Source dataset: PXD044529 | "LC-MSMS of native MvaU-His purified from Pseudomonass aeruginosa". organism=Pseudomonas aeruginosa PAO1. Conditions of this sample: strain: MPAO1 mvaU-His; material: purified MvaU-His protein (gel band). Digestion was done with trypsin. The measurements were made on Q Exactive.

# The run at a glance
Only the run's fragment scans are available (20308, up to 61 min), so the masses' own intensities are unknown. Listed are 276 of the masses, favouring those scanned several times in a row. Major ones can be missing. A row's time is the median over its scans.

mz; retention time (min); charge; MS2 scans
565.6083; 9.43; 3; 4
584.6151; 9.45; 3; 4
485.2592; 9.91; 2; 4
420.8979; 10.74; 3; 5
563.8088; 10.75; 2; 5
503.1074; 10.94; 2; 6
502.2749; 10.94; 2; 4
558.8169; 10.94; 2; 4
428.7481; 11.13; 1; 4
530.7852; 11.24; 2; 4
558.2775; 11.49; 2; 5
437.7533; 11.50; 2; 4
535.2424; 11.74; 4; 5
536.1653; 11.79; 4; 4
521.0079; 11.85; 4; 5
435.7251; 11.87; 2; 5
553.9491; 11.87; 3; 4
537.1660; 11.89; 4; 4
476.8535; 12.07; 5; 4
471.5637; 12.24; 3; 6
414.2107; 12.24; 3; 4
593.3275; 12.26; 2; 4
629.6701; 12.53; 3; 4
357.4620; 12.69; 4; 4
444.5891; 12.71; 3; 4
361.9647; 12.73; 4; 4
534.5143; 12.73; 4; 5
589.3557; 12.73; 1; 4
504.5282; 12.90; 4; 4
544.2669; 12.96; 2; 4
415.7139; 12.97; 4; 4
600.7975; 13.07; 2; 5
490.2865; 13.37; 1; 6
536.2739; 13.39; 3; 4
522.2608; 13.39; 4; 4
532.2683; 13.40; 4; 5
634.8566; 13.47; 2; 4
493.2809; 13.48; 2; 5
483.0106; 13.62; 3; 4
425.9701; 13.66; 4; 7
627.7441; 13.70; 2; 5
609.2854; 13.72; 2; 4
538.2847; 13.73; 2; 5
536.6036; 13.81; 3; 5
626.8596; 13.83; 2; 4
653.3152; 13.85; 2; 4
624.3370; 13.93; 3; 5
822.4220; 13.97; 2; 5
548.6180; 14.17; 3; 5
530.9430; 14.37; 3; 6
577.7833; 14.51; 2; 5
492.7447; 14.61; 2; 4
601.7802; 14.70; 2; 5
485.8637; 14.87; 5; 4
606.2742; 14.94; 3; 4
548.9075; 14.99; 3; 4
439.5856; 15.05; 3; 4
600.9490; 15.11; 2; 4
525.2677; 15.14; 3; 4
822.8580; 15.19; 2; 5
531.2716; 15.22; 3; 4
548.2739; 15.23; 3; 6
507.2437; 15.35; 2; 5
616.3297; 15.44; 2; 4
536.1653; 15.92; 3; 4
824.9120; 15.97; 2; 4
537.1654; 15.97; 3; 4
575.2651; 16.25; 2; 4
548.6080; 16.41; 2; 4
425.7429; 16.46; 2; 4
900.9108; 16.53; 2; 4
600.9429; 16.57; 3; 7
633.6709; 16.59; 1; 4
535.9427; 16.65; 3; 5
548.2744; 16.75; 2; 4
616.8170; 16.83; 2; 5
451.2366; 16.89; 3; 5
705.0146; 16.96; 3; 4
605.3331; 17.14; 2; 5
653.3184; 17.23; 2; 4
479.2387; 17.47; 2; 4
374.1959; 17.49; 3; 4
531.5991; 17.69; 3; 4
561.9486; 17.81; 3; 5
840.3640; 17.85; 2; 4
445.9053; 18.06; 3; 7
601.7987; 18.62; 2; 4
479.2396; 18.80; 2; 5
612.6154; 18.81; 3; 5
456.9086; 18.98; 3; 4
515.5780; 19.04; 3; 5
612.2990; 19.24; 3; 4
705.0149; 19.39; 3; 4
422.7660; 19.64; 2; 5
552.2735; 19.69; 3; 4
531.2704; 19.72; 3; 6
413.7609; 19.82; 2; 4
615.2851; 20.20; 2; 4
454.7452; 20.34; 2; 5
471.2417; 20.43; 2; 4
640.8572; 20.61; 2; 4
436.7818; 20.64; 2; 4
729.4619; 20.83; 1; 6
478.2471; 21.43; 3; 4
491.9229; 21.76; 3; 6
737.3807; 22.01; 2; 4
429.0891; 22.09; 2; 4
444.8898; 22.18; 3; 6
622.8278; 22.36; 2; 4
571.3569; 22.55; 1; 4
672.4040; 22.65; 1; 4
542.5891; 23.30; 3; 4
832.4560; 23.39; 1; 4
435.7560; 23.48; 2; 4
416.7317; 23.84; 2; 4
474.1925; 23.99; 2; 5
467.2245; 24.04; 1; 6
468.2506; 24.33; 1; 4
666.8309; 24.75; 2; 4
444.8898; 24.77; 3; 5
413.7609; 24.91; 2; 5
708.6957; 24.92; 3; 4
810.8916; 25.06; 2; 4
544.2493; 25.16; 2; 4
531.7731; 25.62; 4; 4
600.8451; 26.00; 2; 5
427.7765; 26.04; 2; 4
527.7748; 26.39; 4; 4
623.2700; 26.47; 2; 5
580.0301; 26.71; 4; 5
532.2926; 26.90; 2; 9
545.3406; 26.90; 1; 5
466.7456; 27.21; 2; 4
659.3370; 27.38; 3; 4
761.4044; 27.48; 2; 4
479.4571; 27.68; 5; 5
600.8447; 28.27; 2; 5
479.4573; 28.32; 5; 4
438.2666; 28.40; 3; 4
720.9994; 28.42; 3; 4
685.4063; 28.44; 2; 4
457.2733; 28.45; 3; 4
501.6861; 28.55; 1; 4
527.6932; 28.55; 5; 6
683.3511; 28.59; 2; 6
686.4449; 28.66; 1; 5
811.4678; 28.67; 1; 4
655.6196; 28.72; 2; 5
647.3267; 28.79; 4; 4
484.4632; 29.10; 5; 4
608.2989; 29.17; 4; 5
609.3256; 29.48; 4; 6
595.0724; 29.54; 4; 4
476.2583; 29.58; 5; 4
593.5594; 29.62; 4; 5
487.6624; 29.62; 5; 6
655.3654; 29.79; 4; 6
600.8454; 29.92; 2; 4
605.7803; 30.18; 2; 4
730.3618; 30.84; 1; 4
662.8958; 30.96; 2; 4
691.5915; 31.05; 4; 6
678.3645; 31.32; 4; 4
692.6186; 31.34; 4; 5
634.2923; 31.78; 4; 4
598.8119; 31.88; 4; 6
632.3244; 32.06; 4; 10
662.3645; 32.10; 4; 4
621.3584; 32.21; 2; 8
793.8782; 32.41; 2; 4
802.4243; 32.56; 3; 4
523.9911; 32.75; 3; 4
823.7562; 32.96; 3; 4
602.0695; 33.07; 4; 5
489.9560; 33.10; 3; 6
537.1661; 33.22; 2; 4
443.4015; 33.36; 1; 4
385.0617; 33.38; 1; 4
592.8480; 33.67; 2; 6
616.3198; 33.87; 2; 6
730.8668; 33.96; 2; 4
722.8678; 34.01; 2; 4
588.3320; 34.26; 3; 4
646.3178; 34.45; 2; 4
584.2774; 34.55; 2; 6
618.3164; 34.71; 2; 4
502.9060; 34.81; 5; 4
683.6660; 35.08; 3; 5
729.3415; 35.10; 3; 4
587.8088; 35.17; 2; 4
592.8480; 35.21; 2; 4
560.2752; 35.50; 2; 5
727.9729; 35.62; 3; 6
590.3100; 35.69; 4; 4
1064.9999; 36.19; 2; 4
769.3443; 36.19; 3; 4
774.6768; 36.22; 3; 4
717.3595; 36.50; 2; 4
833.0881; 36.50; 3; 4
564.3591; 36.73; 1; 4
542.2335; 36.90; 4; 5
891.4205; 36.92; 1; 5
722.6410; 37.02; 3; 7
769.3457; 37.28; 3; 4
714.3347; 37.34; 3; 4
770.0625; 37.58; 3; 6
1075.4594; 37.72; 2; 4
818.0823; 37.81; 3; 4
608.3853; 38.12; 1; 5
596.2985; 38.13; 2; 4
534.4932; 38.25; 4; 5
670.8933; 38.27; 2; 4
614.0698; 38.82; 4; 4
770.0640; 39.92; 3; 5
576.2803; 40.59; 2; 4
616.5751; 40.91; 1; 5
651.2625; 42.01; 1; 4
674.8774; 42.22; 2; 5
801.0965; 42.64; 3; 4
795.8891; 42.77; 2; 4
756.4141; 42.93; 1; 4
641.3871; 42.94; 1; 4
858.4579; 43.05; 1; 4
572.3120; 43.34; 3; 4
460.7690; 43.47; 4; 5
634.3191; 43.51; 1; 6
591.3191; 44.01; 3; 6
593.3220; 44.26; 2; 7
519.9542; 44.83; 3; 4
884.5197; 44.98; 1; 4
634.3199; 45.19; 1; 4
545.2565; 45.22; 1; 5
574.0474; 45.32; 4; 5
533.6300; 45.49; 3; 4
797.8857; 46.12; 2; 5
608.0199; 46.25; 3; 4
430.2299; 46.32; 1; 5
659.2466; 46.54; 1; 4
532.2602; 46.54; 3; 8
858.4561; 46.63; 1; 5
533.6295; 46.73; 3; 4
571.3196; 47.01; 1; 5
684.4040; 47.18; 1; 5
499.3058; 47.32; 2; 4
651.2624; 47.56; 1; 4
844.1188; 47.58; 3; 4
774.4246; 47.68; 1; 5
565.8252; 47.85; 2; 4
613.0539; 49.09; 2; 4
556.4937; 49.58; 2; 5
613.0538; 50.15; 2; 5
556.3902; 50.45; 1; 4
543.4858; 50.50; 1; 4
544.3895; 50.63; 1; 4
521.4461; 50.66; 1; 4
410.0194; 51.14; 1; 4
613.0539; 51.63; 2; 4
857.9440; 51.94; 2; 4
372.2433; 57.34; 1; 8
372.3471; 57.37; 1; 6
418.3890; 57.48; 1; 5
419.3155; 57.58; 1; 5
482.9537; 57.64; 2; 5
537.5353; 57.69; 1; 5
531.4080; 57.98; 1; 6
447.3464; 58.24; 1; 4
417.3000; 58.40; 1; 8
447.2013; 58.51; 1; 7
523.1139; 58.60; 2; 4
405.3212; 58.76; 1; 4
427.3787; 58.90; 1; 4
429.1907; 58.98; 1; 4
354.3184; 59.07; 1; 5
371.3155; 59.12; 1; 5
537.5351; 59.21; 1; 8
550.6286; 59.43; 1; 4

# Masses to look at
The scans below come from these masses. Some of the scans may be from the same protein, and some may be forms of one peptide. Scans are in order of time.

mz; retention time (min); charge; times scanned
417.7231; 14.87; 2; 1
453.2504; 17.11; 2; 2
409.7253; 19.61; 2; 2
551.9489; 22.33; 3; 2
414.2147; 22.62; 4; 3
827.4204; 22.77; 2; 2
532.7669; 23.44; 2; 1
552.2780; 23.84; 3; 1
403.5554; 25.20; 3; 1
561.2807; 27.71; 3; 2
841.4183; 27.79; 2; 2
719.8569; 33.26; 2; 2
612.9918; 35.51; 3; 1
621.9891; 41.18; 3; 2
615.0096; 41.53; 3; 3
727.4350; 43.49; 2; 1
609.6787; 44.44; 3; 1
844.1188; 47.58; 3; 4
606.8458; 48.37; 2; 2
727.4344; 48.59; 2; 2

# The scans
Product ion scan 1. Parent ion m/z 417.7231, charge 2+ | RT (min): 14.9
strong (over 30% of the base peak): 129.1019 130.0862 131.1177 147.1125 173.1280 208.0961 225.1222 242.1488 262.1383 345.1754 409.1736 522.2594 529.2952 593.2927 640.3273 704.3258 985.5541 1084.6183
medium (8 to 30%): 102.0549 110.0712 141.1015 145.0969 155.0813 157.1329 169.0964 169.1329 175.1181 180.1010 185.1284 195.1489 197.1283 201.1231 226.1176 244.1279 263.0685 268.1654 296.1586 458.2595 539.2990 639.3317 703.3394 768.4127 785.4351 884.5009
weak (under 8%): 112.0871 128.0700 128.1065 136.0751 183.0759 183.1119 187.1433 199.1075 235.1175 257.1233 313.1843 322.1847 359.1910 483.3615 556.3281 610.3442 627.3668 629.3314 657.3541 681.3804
Best match: LQALM[Oxidation]DK [firm, 99%]
Protein: MvaT DNA-binding domain-containing protein (PA2667, Q9I0H1)
Peaks accounted for: 129.1019 is y1-H2O, 130.0862 is y1-NH3, 147.1125 is y1, 225.1222 is b2-NH3, 242.1488 is b2, 244.1279 is y2-H2O, 262.1383 is y2, 296.1586 is b3-NH3, 313.1843 is b3, 345.1754 is y3-CH4SO, 409.1736 is y3, 458.2595 is y4-CH4SO, 522.2594 is y4, 529.2952 is y5-CH4SO, 593.2927 is y5, 657.3541 is y6-CH4SO, 703.3394 is y6-H2O, 704.3258 is y6-NH3

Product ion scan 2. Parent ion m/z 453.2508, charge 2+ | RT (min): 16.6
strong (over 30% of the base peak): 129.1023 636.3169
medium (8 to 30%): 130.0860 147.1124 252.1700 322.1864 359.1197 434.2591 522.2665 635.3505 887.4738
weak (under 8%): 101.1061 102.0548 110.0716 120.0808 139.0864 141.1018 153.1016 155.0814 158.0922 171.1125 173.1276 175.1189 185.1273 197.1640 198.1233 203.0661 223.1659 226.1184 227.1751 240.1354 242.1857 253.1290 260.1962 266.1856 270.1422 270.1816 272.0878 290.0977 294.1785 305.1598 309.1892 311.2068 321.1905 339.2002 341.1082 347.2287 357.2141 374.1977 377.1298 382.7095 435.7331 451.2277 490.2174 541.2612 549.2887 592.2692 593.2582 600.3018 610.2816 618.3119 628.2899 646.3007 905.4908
Best match: [Formyl]-LKSDSSLK [good, 90%]
Protein: MvaT DNA-binding domain-containing protein (PA2667, Q9I0H1)
Peaks accounted for: 101.1061 is imm(K), 129.1023 is y1-H2O, 130.0860 is y1-NH3, 147.1124 is y1, 242.1857 is a2, 252.1700 is b2-H2O, 260.1962 is y2, 270.1816 is b2, 272.0878 is int(SDS-H2O), 290.0977 is int(SDS), 339.2002 is b3-H2O, 347.2287 is y3, 357.2141 is b3, 374.1977 is y7-NH3++, 377.1298 is int(SDSS), 382.7095 is y7++, 434.2591 is y4, 541.2612 is b5-H2O, 549.2887 is y5, 618.3119 is y6-H2O, 628.2899 is b6-H2O, 636.3169 is y6, 646.3007 is b6, 905.4908 is precursor

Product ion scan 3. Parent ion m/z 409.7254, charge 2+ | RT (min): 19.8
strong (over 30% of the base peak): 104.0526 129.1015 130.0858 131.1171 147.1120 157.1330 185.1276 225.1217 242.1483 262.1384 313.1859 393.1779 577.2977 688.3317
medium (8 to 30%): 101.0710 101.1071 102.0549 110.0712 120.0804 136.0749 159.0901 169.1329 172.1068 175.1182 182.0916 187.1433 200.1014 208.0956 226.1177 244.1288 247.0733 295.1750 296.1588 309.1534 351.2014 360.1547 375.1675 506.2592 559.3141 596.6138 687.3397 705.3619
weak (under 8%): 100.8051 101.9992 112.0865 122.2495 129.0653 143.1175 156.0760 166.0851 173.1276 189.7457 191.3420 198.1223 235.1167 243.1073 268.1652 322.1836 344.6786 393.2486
Relative to scan 1, this peptide measures about 16.00 Da lighter. Recurring here: scan 1's b2, b3, y1 and y2. Shifted by that mass: scan 1's y3 to 393.1779, y4 to 506.2592, y5 to 577.2977.
Best match: LQALMDK [firm, 99%]
Protein: MvaT DNA-binding domain-containing protein (PA2667, Q9I0H1)
Peaks accounted for: 101.0710 is imm(Q), 101.1071 is imm(K), 104.0526 is imm(M), 129.1015 is y1-H2O, 130.0858 is y1-NH3, 147.1120 is y1, 157.1330 is int(AL-CO), 172.1068 is int(QA-CO), 185.1276 is int(AL), 200.1014 is int(QA), 225.1217 is b2-NH3, 242.1483 is b2, 244.1288 is y2-H2O, 247.0733 is int(MD), 262.1384 is y2, 295.1750 is b3-H2O, 296.1588 is b3-NH3, 313.1859 is b3, 360.1547 is int(LMD), 375.1675 is y3-H2O, 393.1779 is y3, 506.2592 is y4, 577.2977 is y5, 687.3397 is y6-H2O, 688.3317 is y6-NH3, 705.3619 is y6

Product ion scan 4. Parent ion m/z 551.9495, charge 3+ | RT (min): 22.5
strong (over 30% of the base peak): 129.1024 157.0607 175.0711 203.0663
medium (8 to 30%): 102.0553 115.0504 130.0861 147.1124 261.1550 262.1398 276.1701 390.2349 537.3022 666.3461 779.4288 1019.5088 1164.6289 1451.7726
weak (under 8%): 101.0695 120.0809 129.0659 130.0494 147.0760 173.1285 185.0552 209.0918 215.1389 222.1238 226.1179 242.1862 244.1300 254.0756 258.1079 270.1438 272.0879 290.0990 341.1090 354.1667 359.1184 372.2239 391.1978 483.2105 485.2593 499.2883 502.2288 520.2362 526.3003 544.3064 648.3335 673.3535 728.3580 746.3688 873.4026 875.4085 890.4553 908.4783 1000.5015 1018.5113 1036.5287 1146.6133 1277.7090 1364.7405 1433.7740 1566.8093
Best match: SDSSLKQELEFKDK [firm, 99%]
Protein: MvaT DNA-binding domain-containing protein (PA2667, Q9I0H1)
Peaks accounted for: 101.0695 is imm(Q), 102.0553 is imm(E), 120.0809 is imm(F), 129.1024 is y1-H2O, 130.0861 is y1-NH3, 147.1124 is y1, 175.0711 is a2, 185.0552 is b2-H2O, 203.0663 is b2, 242.1862 is int(LK), 244.1300 is y2-H2O, 258.1079 is int(QE), 262.1398 is y2, 272.0879 is b3-H2O, 276.1701 is int(FK), 290.0990 is b3, 359.1184 is b4-H2O, 372.2239 is y3-H2O, 390.2349 is y3, 391.1978 is int(FKD), 499.2883 is int(LKQE), 520.2362 is int(EFKD), 537.3022 is y4, 648.3335 is y5-H2O, 666.3461 is y5, 728.3580 is b7-H2O, 746.3688 is b7, 779.4288 is y6, 875.4085 is b8, 890.4553 is y7-H2O, 908.4783 is y7, 1018.5113 is y8-H2O, 1019.5088 is y8-NH3, 1036.5287 is y8, 1146.6133 is y9-H2O, 1164.6289 is y9, 1277.7090 is y10, 1364.7405 is y11, 1433.7740 is y12-H2O, 1451.7726 is y12, 1566.8093 is y13

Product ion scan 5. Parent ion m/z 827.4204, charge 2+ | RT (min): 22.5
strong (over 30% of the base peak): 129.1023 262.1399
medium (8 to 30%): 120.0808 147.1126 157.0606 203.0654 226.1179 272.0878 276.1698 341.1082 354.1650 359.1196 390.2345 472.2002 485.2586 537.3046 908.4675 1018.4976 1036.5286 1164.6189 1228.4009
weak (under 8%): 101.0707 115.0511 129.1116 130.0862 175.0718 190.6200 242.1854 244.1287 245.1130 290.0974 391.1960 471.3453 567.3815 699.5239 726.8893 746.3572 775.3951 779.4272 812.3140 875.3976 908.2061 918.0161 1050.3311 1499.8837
Same neutral mass as scan 4, in a different charge state and at about the same time. The peaks in common include scan 4's y1, y2, y3, y4, y6, y7, y8 and y9.
Best match: SDSSLKQELEFKDK [firm, 99%]
Protein: MvaT DNA-binding domain-containing protein (PA2667, Q9I0H1)
Peaks accounted for: 101.0707 is imm(Q), 120.0808 is imm(F), 129.1023 is y1-H2O, 130.0862 is y1-NH3, 147.1126 is y1, 175.0718 is a2, 203.0654 is b2, 242.1854 is int(LK), 244.1287 is y2-H2O, 245.1130 is y2-NH3, 262.1399 is y2, 272.0878 is b3-H2O, 276.1698 is int(FK), 290.0974 is b3, 359.1196 is b4-H2O, 390.2345 is y3, 391.1960 is int(FKD), 472.2002 is b5-H2O, 537.3046 is y4, 746.3572 is b7, 775.3951 is y13-NH3++, 779.4272 is y6, 875.3976 is b8, 908.4675 is y7, 1036.5286 is y8, 1164.6189 is y9

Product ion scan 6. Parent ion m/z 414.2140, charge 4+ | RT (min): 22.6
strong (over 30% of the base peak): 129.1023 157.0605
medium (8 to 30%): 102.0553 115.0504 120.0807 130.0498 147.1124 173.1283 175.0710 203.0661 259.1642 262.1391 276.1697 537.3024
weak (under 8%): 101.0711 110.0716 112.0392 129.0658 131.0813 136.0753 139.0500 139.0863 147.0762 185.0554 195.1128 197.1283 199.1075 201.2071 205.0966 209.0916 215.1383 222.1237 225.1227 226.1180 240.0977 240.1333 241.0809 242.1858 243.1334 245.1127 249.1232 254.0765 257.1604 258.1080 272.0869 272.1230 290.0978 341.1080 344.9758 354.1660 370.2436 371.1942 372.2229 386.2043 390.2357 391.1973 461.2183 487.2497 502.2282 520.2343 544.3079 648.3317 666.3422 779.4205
Same neutral mass as scan 4, in a different charge state and at about the same time. Recurring here: scan 4's b2, b3, y1, y2, y3, y4, y5 and y6.
Best match: SDSSLKQELEFKDK [firm, 99%]
Protein: MvaT DNA-binding domain-containing protein (PA2667, Q9I0H1)
Peaks accounted for: 101.0711 is imm(Q), 102.0553 is imm(E), 120.0807 is imm(F), 129.1023 is y1-H2O, 147.1124 is y1, 175.0710 is a2, 185.0554 is b2-H2O, 203.0661 is b2, 245.1127 is y2-NH3, 262.1391 is y2, 272.0869 is b3-H2O, 290.0978 is b3, 370.2436 is int(LKQ), 371.1942 is int(QEL), 372.2229 is y3-H2O, 386.2043 is int(KQE), 390.2357 is y3, 391.1973 is int(FKD), 537.3024 is y4, 648.3317 is y5-H2O, 666.3422 is y5, 779.4205 is y6

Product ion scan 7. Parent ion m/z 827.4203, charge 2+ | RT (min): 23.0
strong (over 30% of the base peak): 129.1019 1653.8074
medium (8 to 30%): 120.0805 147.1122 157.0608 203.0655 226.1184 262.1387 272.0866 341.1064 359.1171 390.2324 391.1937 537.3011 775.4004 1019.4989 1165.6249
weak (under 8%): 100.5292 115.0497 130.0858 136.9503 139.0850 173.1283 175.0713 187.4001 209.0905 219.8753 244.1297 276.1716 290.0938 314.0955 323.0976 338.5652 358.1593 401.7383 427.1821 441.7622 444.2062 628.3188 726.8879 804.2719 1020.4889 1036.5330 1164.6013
The same precursor as scan 5 and at about the same time. The peaks in common include scan 5's b2, b3, y1, y2, y3, y4 and y8.
Best match: SDSSLKQELEFKDK [firm, 99%]
Protein: MvaT DNA-binding domain-containing protein (PA2667, Q9I0H1)
Peaks accounted for: 120.0805 is imm(F), 129.1019 is y1-H2O, 130.0858 is y1-NH3, 147.1122 is y1, 175.0713 is a2, 203.0655 is b2, 244.1297 is y2-H2O, 262.1387 is y2, 272.0866 is b3-H2O, 290.0938 is b3, 359.1171 is b4-H2O, 390.2324 is y3, 391.1937 is int(FKD), 537.3011 is y4, 1019.4989 is y8-NH3, 1036.5330 is y8

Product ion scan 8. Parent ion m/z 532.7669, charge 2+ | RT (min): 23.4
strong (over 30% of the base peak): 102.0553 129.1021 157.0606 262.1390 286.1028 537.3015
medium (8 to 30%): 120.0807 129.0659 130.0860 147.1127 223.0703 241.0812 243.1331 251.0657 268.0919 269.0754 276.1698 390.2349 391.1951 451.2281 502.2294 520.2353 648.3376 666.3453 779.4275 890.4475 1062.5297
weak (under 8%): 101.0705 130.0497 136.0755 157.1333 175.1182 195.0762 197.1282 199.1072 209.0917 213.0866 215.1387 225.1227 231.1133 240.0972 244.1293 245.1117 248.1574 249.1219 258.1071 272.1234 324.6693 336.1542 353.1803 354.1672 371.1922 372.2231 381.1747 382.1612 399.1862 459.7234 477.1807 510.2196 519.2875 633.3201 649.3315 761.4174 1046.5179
Compared with scan 7, this peptide measures about 589.31 Da lighter. Shared peaks include that scan's y1, y2, y3 and y4.
Best match: [Formyl]-QELEFKDK [good, 85%]; or another sequence or form [speculative, 15%]
Protein: MvaT DNA-binding domain-containing protein (PA2667, Q9I0H1)
Peaks accounted for: 101.0705 is imm(Q), 102.0553 is imm(E), 120.0807 is imm(F), 129.0659 is a1, 129.1021 is y1-H2O, 130.0860 is y1-NH3, 147.1127 is y1, 157.0606 is b1, 215.1387 is int(EL-CO), 225.1227 is int(EL-H2O), 243.1331 is int(EL), 244.1293 is y2-H2O, 245.1117 is y2-NH3, 258.1071 is a2, 262.1390 is y2, 268.0919 is b2-H2O, 269.0754 is b2-NH3, 276.1698 is int(FK), 286.1028 is b2, 324.6693 is y5-H2O++, 371.1922 is a3, 372.2231 is y3-H2O, 381.1747 is b3-H2O, 382.1612 is b3-NH3, 390.2349 is y3, 391.1951 is int(FKD), 399.1862 is b3, 510.2196 is b4-H2O, 519.2875 is y4-H2O, 520.2353 is int(EFKD), 537.3015 is y4, 648.3376 is y5-H2O, 666.3453 is y5, 761.4174 is y6-H2O, 779.4275 is y6

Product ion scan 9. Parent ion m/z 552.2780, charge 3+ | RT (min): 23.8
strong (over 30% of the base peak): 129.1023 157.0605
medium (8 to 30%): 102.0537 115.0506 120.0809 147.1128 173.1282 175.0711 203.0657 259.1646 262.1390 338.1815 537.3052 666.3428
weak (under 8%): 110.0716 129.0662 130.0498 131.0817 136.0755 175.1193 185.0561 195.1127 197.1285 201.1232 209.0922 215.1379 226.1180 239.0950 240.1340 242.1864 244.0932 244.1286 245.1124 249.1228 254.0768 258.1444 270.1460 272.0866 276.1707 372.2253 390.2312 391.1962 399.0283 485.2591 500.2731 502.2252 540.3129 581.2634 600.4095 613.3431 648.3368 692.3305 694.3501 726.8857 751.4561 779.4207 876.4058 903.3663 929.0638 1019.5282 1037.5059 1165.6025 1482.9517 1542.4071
Relative to scan 6, the neutral mass is about 0.99 Da heavier. Recurring here: scan 6's b2, y1, y2, y3, y4, y5 and y6.
Best match: SDSSLKQ[Deamidated]ELEFKDK [firm, 98%]
Protein: MvaT DNA-binding domain-containing protein (PA2667, Q9I0H1)
Peaks accounted for: 102.0537 is imm(E), 120.0809 is imm(F), 129.1023 is y1-H2O, 147.1128 is y1, 175.0711 is a2, 185.0561 is b2-H2O, 203.0657 is b2, 244.1286 is y2-H2O, 245.1124 is y2-NH3, 262.1390 is y2, 272.0866 is b3-H2O, 372.2253 is y3-H2O, 390.2312 is y3, 391.1962 is int(FKD), 500.2731 is int(LKQ[Deamidated]E), 537.3052 is y4, 648.3368 is y5-H2O, 666.3428 is y5, 726.8857 is y12++, 779.4207 is y6, 876.4058 is b8, 1037.5059 is y8, 1165.6025 is y9

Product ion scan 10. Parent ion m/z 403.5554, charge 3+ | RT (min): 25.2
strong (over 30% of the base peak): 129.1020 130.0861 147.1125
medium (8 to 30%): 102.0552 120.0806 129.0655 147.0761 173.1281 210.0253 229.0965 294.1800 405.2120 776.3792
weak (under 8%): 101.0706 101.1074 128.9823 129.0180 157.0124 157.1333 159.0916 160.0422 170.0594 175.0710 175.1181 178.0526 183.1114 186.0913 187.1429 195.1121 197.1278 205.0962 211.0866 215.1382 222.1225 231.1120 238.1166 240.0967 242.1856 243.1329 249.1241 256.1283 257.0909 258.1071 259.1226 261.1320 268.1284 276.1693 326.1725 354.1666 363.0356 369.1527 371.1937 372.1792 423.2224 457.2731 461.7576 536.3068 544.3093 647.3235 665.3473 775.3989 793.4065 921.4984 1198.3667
Best match: SSLKQELEFK [firm, 99%]
Protein: MvaT DNA-binding domain-containing protein (PA2667, Q9I0H1)
Peaks accounted for: 101.0706 is imm(Q), 101.1074 is imm(K), 102.0552 is imm(E), 120.0806 is imm(F), 129.1020 is y1-H2O, 130.0861 is y1-NH3, 147.0761 is a2, 147.1125 is y1, 175.0710 is b2, 276.1693 is y2-H2O, 294.1800 is y2, 371.1937 is int(QEL), 405.2120 is y3-H2O, 423.2224 is y3, 457.2731 is int(SLKQ), 536.3068 is y4, 544.3093 is b5, 665.3473 is y5, 775.3989 is y6-H2O, 776.3792 is y6-NH3, 793.4065 is y6, 921.4984 is y7

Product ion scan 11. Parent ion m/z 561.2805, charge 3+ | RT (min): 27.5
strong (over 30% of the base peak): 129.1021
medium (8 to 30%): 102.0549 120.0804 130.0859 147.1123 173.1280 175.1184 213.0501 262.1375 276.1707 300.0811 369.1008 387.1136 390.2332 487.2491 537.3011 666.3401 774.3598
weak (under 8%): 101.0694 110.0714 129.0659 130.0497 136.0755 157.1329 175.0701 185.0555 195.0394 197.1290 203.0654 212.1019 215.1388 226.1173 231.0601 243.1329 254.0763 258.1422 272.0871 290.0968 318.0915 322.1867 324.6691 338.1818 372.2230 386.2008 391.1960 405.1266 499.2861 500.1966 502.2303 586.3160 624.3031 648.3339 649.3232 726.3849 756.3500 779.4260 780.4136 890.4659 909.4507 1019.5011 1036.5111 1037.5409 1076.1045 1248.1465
Compared with scan 6, this peptide measures about 27.99 Da heavier. Shared peaks include scan 6's y1, y2, y3, y4, y5 and y6. Shifted by that mass: scan 6's b2 to 231.0601, b3 to 318.0915.
Best match: [Formyl]-SDSSLKQELEFKDK [good, 85%]; or another sequence or form [speculative, 15%]
Protein: MvaT DNA-binding domain-containing protein (PA2667, Q9I0H1)
Peaks accounted for: 101.0694 is imm(Q), 102.0549 is imm(E), 120.0804 is imm(F), 129.1021 is y1-H2O, 130.0859 is y1-NH3, 147.1123 is y1, 175.0701 is int(SS), 203.0654 is a2, 213.0501 is b2-H2O, 215.1388 is int(EL-CO), 231.0601 is b2, 243.1329 is int(EL), 262.1375 is y2, 276.1707 is int(FK), 290.0968 is a3, 300.0811 is b3-H2O, 318.0915 is b3, 324.6691 is y5-H2O++, 372.2230 is y3-H2O, 386.2008 is int(KQE), 387.1136 is b4-H2O, 390.2332 is y3, 391.1960 is int(FKD), 405.1266 is b4, 499.2861 is int(LKQE), 500.1966 is b5-H2O, 537.3011 is y4, 648.3339 is y5-H2O, 666.3401 is y5, 726.3849 is y12++, 756.3500 is b7-H2O, 774.3598 is b7, 779.4260 is y6, 890.4659 is y7-H2O, 1019.5011 is y8-NH3

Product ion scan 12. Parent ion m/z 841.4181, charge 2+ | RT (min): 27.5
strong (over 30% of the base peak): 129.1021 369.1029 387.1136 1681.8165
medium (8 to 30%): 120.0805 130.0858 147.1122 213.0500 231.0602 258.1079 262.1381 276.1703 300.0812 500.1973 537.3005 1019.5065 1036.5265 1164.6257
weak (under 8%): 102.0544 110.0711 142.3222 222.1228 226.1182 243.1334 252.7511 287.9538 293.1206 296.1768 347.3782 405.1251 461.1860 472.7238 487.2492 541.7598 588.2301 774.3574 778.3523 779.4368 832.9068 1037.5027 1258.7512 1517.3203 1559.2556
Same neutral mass as scan 11, in a different charge state and at about the same time. Recurring here: that scan's b2, b4, b7, y1, y2, y4 and y6.
Best match: [Formyl]-SDSSLKQELEFKDK [fair, 80%]; or S[Formyl]DSSLKQELEFKDK [speculative, 10%]
Protein: MvaT DNA-binding domain-containing protein (PA2667, Q9I0H1)
Peaks accounted for (best match): 102.0544 is imm(E), 120.0805 is imm(F), 129.1021 is y1-H2O, 130.0858 is y1-NH3, 147.1122 is y1, 213.0500 is b2-H2O, 231.0602 is b2, 243.1334 is int(EL), 258.1079 is int(QE), 262.1381 is y2, 276.1703 is int(FK), 300.0812 is b3-H2O, 387.1136 is b4-H2O, 405.1251 is b4, 500.1973 is b5-H2O, 537.3005 is y4, 774.3574 is b7, 779.4368 is y6, 832.9068 is precursor-NH3++, 1019.5065 is y8-NH3, 1036.5265 is y8, 1164.6257 is y9, 1681.8165 is precursor

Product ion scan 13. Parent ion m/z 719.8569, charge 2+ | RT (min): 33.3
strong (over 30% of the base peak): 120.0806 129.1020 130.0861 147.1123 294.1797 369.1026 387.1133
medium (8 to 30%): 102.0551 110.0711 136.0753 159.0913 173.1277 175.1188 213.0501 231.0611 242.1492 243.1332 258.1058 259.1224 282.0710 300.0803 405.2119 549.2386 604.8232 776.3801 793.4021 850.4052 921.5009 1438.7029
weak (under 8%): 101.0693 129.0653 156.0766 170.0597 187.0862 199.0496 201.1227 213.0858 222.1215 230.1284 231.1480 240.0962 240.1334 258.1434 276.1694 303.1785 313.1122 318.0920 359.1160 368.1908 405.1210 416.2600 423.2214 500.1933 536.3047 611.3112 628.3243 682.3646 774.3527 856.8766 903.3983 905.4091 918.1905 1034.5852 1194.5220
Against scan 11, this peptide measures about 243.12 Da lighter. Shared peaks include that scan's b2, b3, b4, b7 and y1. Moved by the same mass, divided by the ion's charge: that scan's y4 to 294.1797 (y2 here), y5 to 423.2214 (y3 here), y6 to 536.3047 (y4 here), y12++ to 604.8232 (y10++ here).
Best match: [Formyl]-SDSSLKQELEFK [good, 85%]; or another sequence or form [speculative, 15%]
Protein: MvaT DNA-binding domain-containing protein (PA2667, Q9I0H1)
Peaks accounted for: 101.0693 is imm(Q), 102.0551 is imm(E), 120.0806 is imm(F), 129.1020 is y1-H2O, 130.0861 is y1-NH3, 147.1123 is y1, 173.1277 is int(SL-CO), 201.1227 is int(SL), 213.0501 is b2-H2O, 231.0611 is b2, 240.0962 is int(QE-H2O), 243.1332 is int(EL), 258.1058 is int(QE), 276.1694 is y2-H2O, 294.1797 is y2, 300.0803 is b3-H2O, 318.0920 is b3, 387.1133 is b4-H2O, 405.1210 is b4, 405.2119 is y3-H2O, 423.2214 is y3, 500.1933 is b5-H2O, 536.3047 is y4, 604.8232 is y10++, 774.3527 is b7, 776.3801 is y6-NH3, 793.4021 is y6, 903.3983 is b8, 921.5009 is y7, 1034.5852 is y8, 1438.7029 is precursor

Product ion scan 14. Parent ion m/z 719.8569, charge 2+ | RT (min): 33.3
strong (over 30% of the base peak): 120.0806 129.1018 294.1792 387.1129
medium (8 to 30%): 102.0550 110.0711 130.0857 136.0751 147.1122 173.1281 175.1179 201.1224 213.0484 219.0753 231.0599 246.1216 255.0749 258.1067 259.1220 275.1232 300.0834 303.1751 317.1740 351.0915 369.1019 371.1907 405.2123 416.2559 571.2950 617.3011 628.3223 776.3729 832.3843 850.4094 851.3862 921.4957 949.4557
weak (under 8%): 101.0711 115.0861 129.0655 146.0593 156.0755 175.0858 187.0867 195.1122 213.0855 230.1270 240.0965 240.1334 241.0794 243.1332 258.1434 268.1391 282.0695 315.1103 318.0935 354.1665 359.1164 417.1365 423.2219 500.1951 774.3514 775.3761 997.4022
Same precursor as scan 13 and at about the same time. Shared peaks include that scan's b2, b3, b7, y1, y2, y3 and y7.
Best match: [Formyl]-SDSSLKQELEFK [fair, 80%]; or S[Formyl]DSSLKQELEFK [speculative, 5%]
Protein: MvaT DNA-binding domain-containing protein (PA2667, Q9I0H1)
Peaks accounted for (best match): 101.0711 is imm(Q), 102.0550 is imm(E), 120.0806 is imm(F), 129.1018 is y1-H2O, 130.0857 is y1-NH3, 147.1122 is y1, 213.0484 is b2-H2O, 231.0599 is b2, 294.1792 is y2, 300.0834 is b3-H2O, 318.0935 is b3, 371.1907 is int(QEL), 387.1129 is b4-H2O, 405.2123 is y3-H2O, 423.2219 is y3, 500.1951 is b5-H2O, 774.3514 is b7, 776.3729 is y6-NH3, 921.4957 is y7

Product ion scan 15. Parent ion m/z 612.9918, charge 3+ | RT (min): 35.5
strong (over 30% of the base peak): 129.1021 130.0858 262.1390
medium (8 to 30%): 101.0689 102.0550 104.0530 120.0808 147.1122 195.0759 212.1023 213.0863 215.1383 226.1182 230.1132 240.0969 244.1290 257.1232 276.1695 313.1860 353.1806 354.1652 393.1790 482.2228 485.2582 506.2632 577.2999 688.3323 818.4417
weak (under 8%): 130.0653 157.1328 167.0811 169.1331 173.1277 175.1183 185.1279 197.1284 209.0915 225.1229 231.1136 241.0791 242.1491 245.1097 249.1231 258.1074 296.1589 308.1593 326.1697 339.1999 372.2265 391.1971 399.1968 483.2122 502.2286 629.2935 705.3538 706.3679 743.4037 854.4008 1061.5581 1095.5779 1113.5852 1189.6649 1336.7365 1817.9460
Best match: QELEFKDKLQALMDK as its M+1 isotope [firm, 99%]
Protein: MvaT DNA-binding domain-containing protein (PA2667, Q9I0H1)
Peaks accounted for: 101.0689 is a1, 102.0550 is imm(E), 104.0530 is imm(M), 120.0808 is imm(F), 129.1021 is y1-H2O, 130.0858 is y1-NH3, 147.1122 is y1, 157.1328 is int(AL-CO), 185.1279 is int(AL), 230.1132 is a2, 240.0969 is b2-H2O, 241.0791 is b2-NH3, 242.1491 is int(LQ), 244.1290 is y2-H2O, 245.1097 is y2-NH3, 258.1074 is b2, 262.1390 is y2, 276.1695 is int(FK), 313.1860 is int(LQA), 353.1806 is y6++, 354.1652 is b3-NH3, 391.1971 is int(FKD), 393.1790 is y3, 482.2228 is b4-H2O, 483.2122 is b4-NH3, 506.2632 is y4, 577.2999 is y5, 629.2935 is b5-H2O, 688.3323 is y6-NH3, 705.3538 is y6, 818.4417 is y7, 1061.5581 is y9, 1113.5852 is b9-H2O, 1189.6649 is y10, 1336.7365 is y11

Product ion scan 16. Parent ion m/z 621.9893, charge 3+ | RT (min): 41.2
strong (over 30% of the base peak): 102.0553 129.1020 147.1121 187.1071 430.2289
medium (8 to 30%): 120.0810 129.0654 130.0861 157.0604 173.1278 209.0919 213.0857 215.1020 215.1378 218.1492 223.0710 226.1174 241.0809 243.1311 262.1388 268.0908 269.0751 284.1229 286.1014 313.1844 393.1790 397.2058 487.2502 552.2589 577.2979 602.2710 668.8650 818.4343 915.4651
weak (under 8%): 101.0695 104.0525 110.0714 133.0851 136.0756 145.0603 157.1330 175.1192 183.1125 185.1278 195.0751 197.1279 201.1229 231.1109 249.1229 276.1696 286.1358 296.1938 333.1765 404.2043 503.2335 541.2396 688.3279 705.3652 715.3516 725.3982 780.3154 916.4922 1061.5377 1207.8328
Compared with scan 8, this peptide measures about 799.43 Da heavier. Recurring here: that scan's b1, b2, y1 and y2.
Best match: [Formyl]-QELEFKDKLQALMDK [good, 90%]
Protein: MvaT DNA-binding domain-containing protein (PA2667, Q9I0H1)
Peaks accounted for: 101.0695 is imm(Q), 102.0553 is imm(E), 104.0525 is imm(M), 120.0810 is imm(F), 129.0654 is a1, 129.1020 is y1-H2O, 130.0861 is y1-NH3, 147.1121 is y1, 157.0604 is b1, 262.1388 is y2, 268.0908 is b2-H2O, 269.0751 is b2-NH3, 286.1014 is b2, 313.1844 is int(LQA), 393.1790 is y3, 577.2979 is y5, 668.8650 is y11++, 688.3279 is y6-NH3, 705.3652 is y6, 818.4343 is y7

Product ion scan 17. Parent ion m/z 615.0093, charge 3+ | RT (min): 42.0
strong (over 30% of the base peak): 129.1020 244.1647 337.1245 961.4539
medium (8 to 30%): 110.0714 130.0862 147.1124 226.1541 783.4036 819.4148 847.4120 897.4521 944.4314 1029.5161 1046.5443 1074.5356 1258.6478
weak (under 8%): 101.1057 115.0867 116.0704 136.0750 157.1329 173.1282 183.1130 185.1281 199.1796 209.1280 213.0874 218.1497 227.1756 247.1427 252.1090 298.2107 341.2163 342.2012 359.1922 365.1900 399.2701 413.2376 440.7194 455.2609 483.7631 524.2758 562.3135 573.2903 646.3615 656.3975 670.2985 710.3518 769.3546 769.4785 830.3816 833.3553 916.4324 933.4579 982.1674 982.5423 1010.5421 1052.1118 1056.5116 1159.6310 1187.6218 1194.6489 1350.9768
Best match: KYGM[Oxidation]TLHNIIAILDPK [firm, 99%]
Protein: MvaT DNA-binding domain-containing protein (PA2667, Q9I0H1)
Peaks accounted for: 101.1057 is a1, 110.0714 is imm(H), 129.1020 is y1-H2O, 130.0862 is y1-NH3, 136.0750 is imm(Y), 147.1124 is y1, 157.1329 is int(IA-CO), 185.1281 is int(IA), 199.1796 is int(II-CO), 213.0874 is int(DP), 226.1541 is y2-H2O, 227.1756 is int(II), 244.1647 is y2, 252.1090 is int(HN), 298.2107 is int(IIA), 341.2163 is int(NII), 342.2012 is int(ILD), 359.1922 is y3, 365.1900 is int(LHN), 413.2376 is int(AILD), 656.3975 is y6, 710.3518 is b6, 769.4785 is y7, 819.4148 is a7, 830.3816 is b7-NH3, 847.4120 is b7, 897.4521 is b8-CH4SO, 933.4579 is a8, 944.4314 is b8-NH3, 961.4539 is b8, 1010.5421 is b9-CH4SO, 1046.5443 is a9, 1074.5356 is b9, 1159.6310 is a10, 1187.6218 is b10, 1258.6478 is b11

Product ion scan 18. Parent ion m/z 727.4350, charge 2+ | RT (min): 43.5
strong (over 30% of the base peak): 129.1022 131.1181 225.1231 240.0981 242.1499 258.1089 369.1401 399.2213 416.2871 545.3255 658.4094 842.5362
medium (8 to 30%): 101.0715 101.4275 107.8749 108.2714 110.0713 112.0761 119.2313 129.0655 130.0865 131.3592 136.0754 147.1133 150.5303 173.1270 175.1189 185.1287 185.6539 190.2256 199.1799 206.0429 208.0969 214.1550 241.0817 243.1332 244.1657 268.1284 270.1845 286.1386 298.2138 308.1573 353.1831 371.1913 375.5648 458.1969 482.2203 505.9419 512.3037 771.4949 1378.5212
Best match: LQEQLALLEK[Formyl]LK [good, 90%]
Protein: MvaT DNA-binding domain-containing protein (PA2667, Q9I0H1)
Peaks accounted for: 101.0715 is imm(Q), 129.1022 is y1-H2O, 130.0865 is y1-NH3, 147.1133 is y1, 214.1550 is a2, 225.1231 is b2-NH3, 242.1499 is b2, 298.2138 is int(LAL), 353.1831 is b3-H2O, 371.1913 is b3, 399.2213 is int(LEK[Formyl]), 416.2871 is y3, 482.2203 is b4-NH3, 512.3037 is int(LLEK[Formyl]), 545.3255 is y4, 658.4094 is y5, 771.4949 is y6, 842.5362 is y7

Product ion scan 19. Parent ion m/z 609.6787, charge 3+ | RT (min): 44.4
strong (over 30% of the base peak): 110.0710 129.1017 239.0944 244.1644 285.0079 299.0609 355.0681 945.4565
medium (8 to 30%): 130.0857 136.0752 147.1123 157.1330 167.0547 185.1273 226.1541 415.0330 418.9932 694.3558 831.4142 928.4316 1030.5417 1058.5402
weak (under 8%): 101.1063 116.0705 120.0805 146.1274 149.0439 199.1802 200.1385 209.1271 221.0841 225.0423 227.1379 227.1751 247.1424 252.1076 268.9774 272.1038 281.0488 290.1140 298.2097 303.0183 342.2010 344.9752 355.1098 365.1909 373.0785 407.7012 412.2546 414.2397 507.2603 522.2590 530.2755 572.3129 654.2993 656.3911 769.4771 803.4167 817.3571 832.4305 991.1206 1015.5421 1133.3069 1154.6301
Against scan 17, the neutral mass is about 15.99 Da lighter. The peaks in common include scan 17's y1, y2, y6 and y7. Moved by the same mass: that scan's b6 to 694.3558, b7 to 831.4142, b8 to 945.4565, b9 to 1058.5402.
Best match: KYGMTLHNIIAILDPK [good, 90%]
Protein: MvaT DNA-binding domain-containing protein (PA2667, Q9I0H1)
Peaks accounted for: 101.1063 is a1, 110.0710 is imm(H), 129.1017 is y1-H2O, 130.0857 is y1-NH3, 136.0752 is imm(Y), 147.1123 is y1, 226.1541 is y2-H2O, 227.1379 is y2-NH3, 244.1644 is y2, 272.1038 is int(GMT-H2O), 290.1140 is int(GMT), 298.2097 is int(IIA), 342.2010 is int(ILD), 365.1909 is int(LHN), 407.7012 is b7-NH3++, 412.2546 is int(NIIA), 656.3911 is y6, 694.3558 is b6, 769.4771 is y7, 803.4167 is a7, 831.4142 is b7, 928.4316 is b8-NH3, 945.4565 is b8, 1030.5417 is a9, 1058.5402 is b9

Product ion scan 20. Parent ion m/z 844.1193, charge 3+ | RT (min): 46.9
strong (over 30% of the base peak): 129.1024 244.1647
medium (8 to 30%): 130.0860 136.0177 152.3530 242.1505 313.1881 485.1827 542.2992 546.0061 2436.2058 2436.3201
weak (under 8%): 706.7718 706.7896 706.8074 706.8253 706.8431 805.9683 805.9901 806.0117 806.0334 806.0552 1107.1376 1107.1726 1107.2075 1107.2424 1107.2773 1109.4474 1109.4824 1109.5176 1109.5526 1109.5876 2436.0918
Best match: LQALM[Oxidation]DKYGM[Oxidation]TLHNIIAILDPK [tentative, 55%]; or another sequence or form [tentative, 45%]
Protein: MvaT DNA-binding domain-containing protein (PA2667, Q9I0H1), if the peptide is right
Peaks accounted for: 129.1024 is y1-H2O, 130.0860 is y1-NH3, 242.1505 is b2, 244.1647 is y2, 313.1881 is b3, 1109.5876 is y19++

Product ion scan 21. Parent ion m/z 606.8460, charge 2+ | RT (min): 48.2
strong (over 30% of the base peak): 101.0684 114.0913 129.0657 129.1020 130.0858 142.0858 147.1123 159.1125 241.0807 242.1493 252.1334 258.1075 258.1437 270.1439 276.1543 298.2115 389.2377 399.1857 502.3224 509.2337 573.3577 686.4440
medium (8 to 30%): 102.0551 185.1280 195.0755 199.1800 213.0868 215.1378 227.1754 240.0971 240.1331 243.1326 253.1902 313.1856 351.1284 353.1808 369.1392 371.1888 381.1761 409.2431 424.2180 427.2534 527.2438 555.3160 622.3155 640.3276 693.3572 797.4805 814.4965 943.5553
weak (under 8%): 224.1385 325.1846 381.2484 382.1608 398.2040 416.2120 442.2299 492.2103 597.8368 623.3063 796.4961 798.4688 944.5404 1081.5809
Best match: [Formyl]-LQEQLALLEK [good, 90%]
Protein: MvaT DNA-binding domain-containing protein (PA2667, Q9I0H1)
Peaks accounted for: 102.0551 is imm(E), 114.0913 is a1, 129.1020 is y1-H2O, 130.0858 is y1-NH3, 142.0858 is b1, 147.1123 is y1, 185.1280 is int(LA), 199.1800 is int(LL-CO), 215.1378 is int(LE-CO), 227.1754 is int(LL), 240.0971 is int(QE-H2O), 242.1493 is a2, 243.1326 is int(LE), 252.1334 is b2-H2O, 258.1075 is int(QE), 258.1437 is y2-H2O, 270.1439 is b2, 276.1543 is y2, 298.2115 is int(LAL), 313.1856 is int(QLA), 371.1888 is a3, 381.1761 is b3-H2O, 382.1608 is b3-NH3, 389.2377 is y3, 399.1857 is b3, 427.2534 is int(ALLE), 442.2299 is int(EQLA), 502.3224 is y4, 509.2337 is b4-H2O, 527.2438 is b4, 573.3577 is y5, 597.8368 is precursor-H2O++, 622.3155 is b5-H2O, 623.3063 is b5-NH3, 640.3276 is b5, 686.4440 is y6, 693.3572 is b6-H2O, 796.4961 is y7-H2O, 797.4805 is y7-NH3, 814.4965 is y7

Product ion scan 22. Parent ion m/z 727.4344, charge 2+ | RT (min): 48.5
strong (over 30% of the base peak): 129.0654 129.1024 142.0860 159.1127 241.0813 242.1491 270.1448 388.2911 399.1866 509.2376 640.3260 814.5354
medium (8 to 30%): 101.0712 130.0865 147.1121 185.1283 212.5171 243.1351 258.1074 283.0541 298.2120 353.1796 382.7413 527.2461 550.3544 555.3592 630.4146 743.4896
Compared with scan 21, this peptide measures about 241.18 Da heavier. Shared peaks include scan 21's b1, b2, b3, b4, b5 and y1. Moved by the same mass: scan 21's y3 to 630.4146 (y5 here), y4 to 743.4896 (y6 here), y5 to 814.5354 (y7 here).
Best match: [Formyl]-LQEQLALLEKLK [good, 90%]
Protein: MvaT DNA-binding domain-containing protein (PA2667, Q9I0H1)
Peaks accounted for: 101.0712 is imm(Q), 129.1024 is y1-H2O, 130.0865 is y1-NH3, 142.0860 is b1, 147.1121 is y1, 185.1283 is int(LA), 242.1491 is a2, 243.1351 is int(LE), 258.1074 is int(QE), 270.1448 is b2, 298.2120 is int(LAL), 388.2911 is y3, 399.1866 is b3, 509.2376 is b4-H2O, 527.2461 is b4, 630.4146 is y5, 640.3260 is b5, 743.4896 is y6, 814.5354 is y7

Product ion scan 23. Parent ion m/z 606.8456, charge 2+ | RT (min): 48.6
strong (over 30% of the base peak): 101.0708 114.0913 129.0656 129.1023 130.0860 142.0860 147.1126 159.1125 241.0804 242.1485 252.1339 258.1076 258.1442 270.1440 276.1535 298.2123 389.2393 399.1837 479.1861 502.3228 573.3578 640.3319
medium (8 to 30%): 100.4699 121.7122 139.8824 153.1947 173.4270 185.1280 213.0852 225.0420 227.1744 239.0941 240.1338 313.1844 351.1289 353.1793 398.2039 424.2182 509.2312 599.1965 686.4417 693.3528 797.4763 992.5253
Same precursor as scan 21 and at about the same time. The peaks in common include that scan's b3, b5, y1, y2, y3, y4, y5 and y6.
Best match: [Formyl]-LQEQLALLEK [good, 90%]
Protein: MvaT DNA-binding domain-containing protein (PA2667, Q9I0H1)
Peaks accounted for: 101.0708 is imm(Q), 114.0913 is a1, 129.1023 is y1-H2O, 130.0860 is y1-NH3, 142.0860 is b1, 147.1126 is y1, 185.1280 is int(LA), 227.1744 is int(LL), 242.1485 is a2, 252.1339 is b2-H2O, 258.1076 is int(QE), 258.1442 is y2-H2O, 270.1440 is b2, 276.1535 is y2, 298.2123 is int(LAL), 313.1844 is int(QLA), 389.2393 is y3, 399.1837 is b3, 502.3228 is y4, 509.2312 is b4-H2O, 573.3578 is y5, 640.3319 is b5, 686.4417 is y6, 693.3528 is b6-H2O, 797.4763 is y7-NH3

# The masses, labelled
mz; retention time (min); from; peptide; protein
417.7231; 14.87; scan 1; LQALM[Oxidation]DK; MvaT DNA-binding domain-containing protein (Q9I0H1)
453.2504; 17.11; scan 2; [Formyl]-LKSDSSLK; MvaT DNA-binding domain-containing protein (Q9I0H1)
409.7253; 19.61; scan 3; LQALMDK; MvaT DNA-binding domain-containing protein (Q9I0H1)
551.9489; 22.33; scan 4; SDSSLKQELEFKDK; MvaT DNA-binding domain-containing protein (Q9I0H1)
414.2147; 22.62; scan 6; SDSSLKQELEFKDK; MvaT DNA-binding domain-containing protein (Q9I0H1)
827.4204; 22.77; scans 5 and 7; SDSSLKQELEFKDK; MvaT DNA-binding domain-containing protein (Q9I0H1)
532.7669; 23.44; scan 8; [Formyl]-QELEFKDK; MvaT DNA-binding domain-containing protein (Q9I0H1)
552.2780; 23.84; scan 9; SDSSLKQ[Deamidated]ELEFKDK; MvaT DNA-binding domain-containing protein (Q9I0H1)
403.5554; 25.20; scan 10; SSLKQELEFK; MvaT DNA-binding domain-containing protein (Q9I0H1)
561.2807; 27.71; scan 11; [Formyl]-SDSSLKQELEFKDK; MvaT DNA-binding domain-containing protein (Q9I0H1)
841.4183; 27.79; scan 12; [Formyl]-SDSSLKQELEFKDK (site uncertain); MvaT DNA-binding domain-containing protein (Q9I0H1)
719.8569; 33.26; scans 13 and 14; [Formyl]-SDSSLKQELEFK; MvaT DNA-binding domain-containing protein (Q9I0H1)
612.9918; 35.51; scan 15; QELEFKDKLQALMDK as its M+1 isotope; MvaT DNA-binding domain-containing protein (Q9I0H1)
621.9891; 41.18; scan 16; [Formyl]-QELEFKDKLQALMDK; MvaT DNA-binding domain-containing protein (Q9I0H1)
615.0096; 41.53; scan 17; KYGM[Oxidation]TLHNIIAILDPK; MvaT DNA-binding domain-containing protein (Q9I0H1)
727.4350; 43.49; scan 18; LQEQLALLEK[Formyl]LK; MvaT DNA-binding domain-containing protein (Q9I0H1)
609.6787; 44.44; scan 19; KYGMTLHNIIAILDPK; MvaT DNA-binding domain-containing protein (Q9I0H1)
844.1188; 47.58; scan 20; LQALM[Oxidation]DKYGM[Oxidation]TLHNIIAILDPK (uncertain); MvaT DNA-binding domain-containing protein (Q9I0H1), if the peptide is right
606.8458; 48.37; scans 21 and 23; [Formyl]-LQEQLALLEK; MvaT DNA-binding domain-containing protein (Q9I0H1)
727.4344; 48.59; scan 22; [Formyl]-LQEQLALLEKLK; MvaT DNA-binding domain-containing protein (Q9I0H1)

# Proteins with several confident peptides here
- Scans 1, 2, 3, 4, 5, 6, 7, 8, 9, 10, 11, 12, 13, 14, 15, 16, 17, 18, 19, 21, 22 and 23: 10 peptides of MvaT DNA-binding domain-containing protein (PA2667, Q9I0H1). These scans cover residues 14-61 of its 117 residues. Scan 20 may belong here too.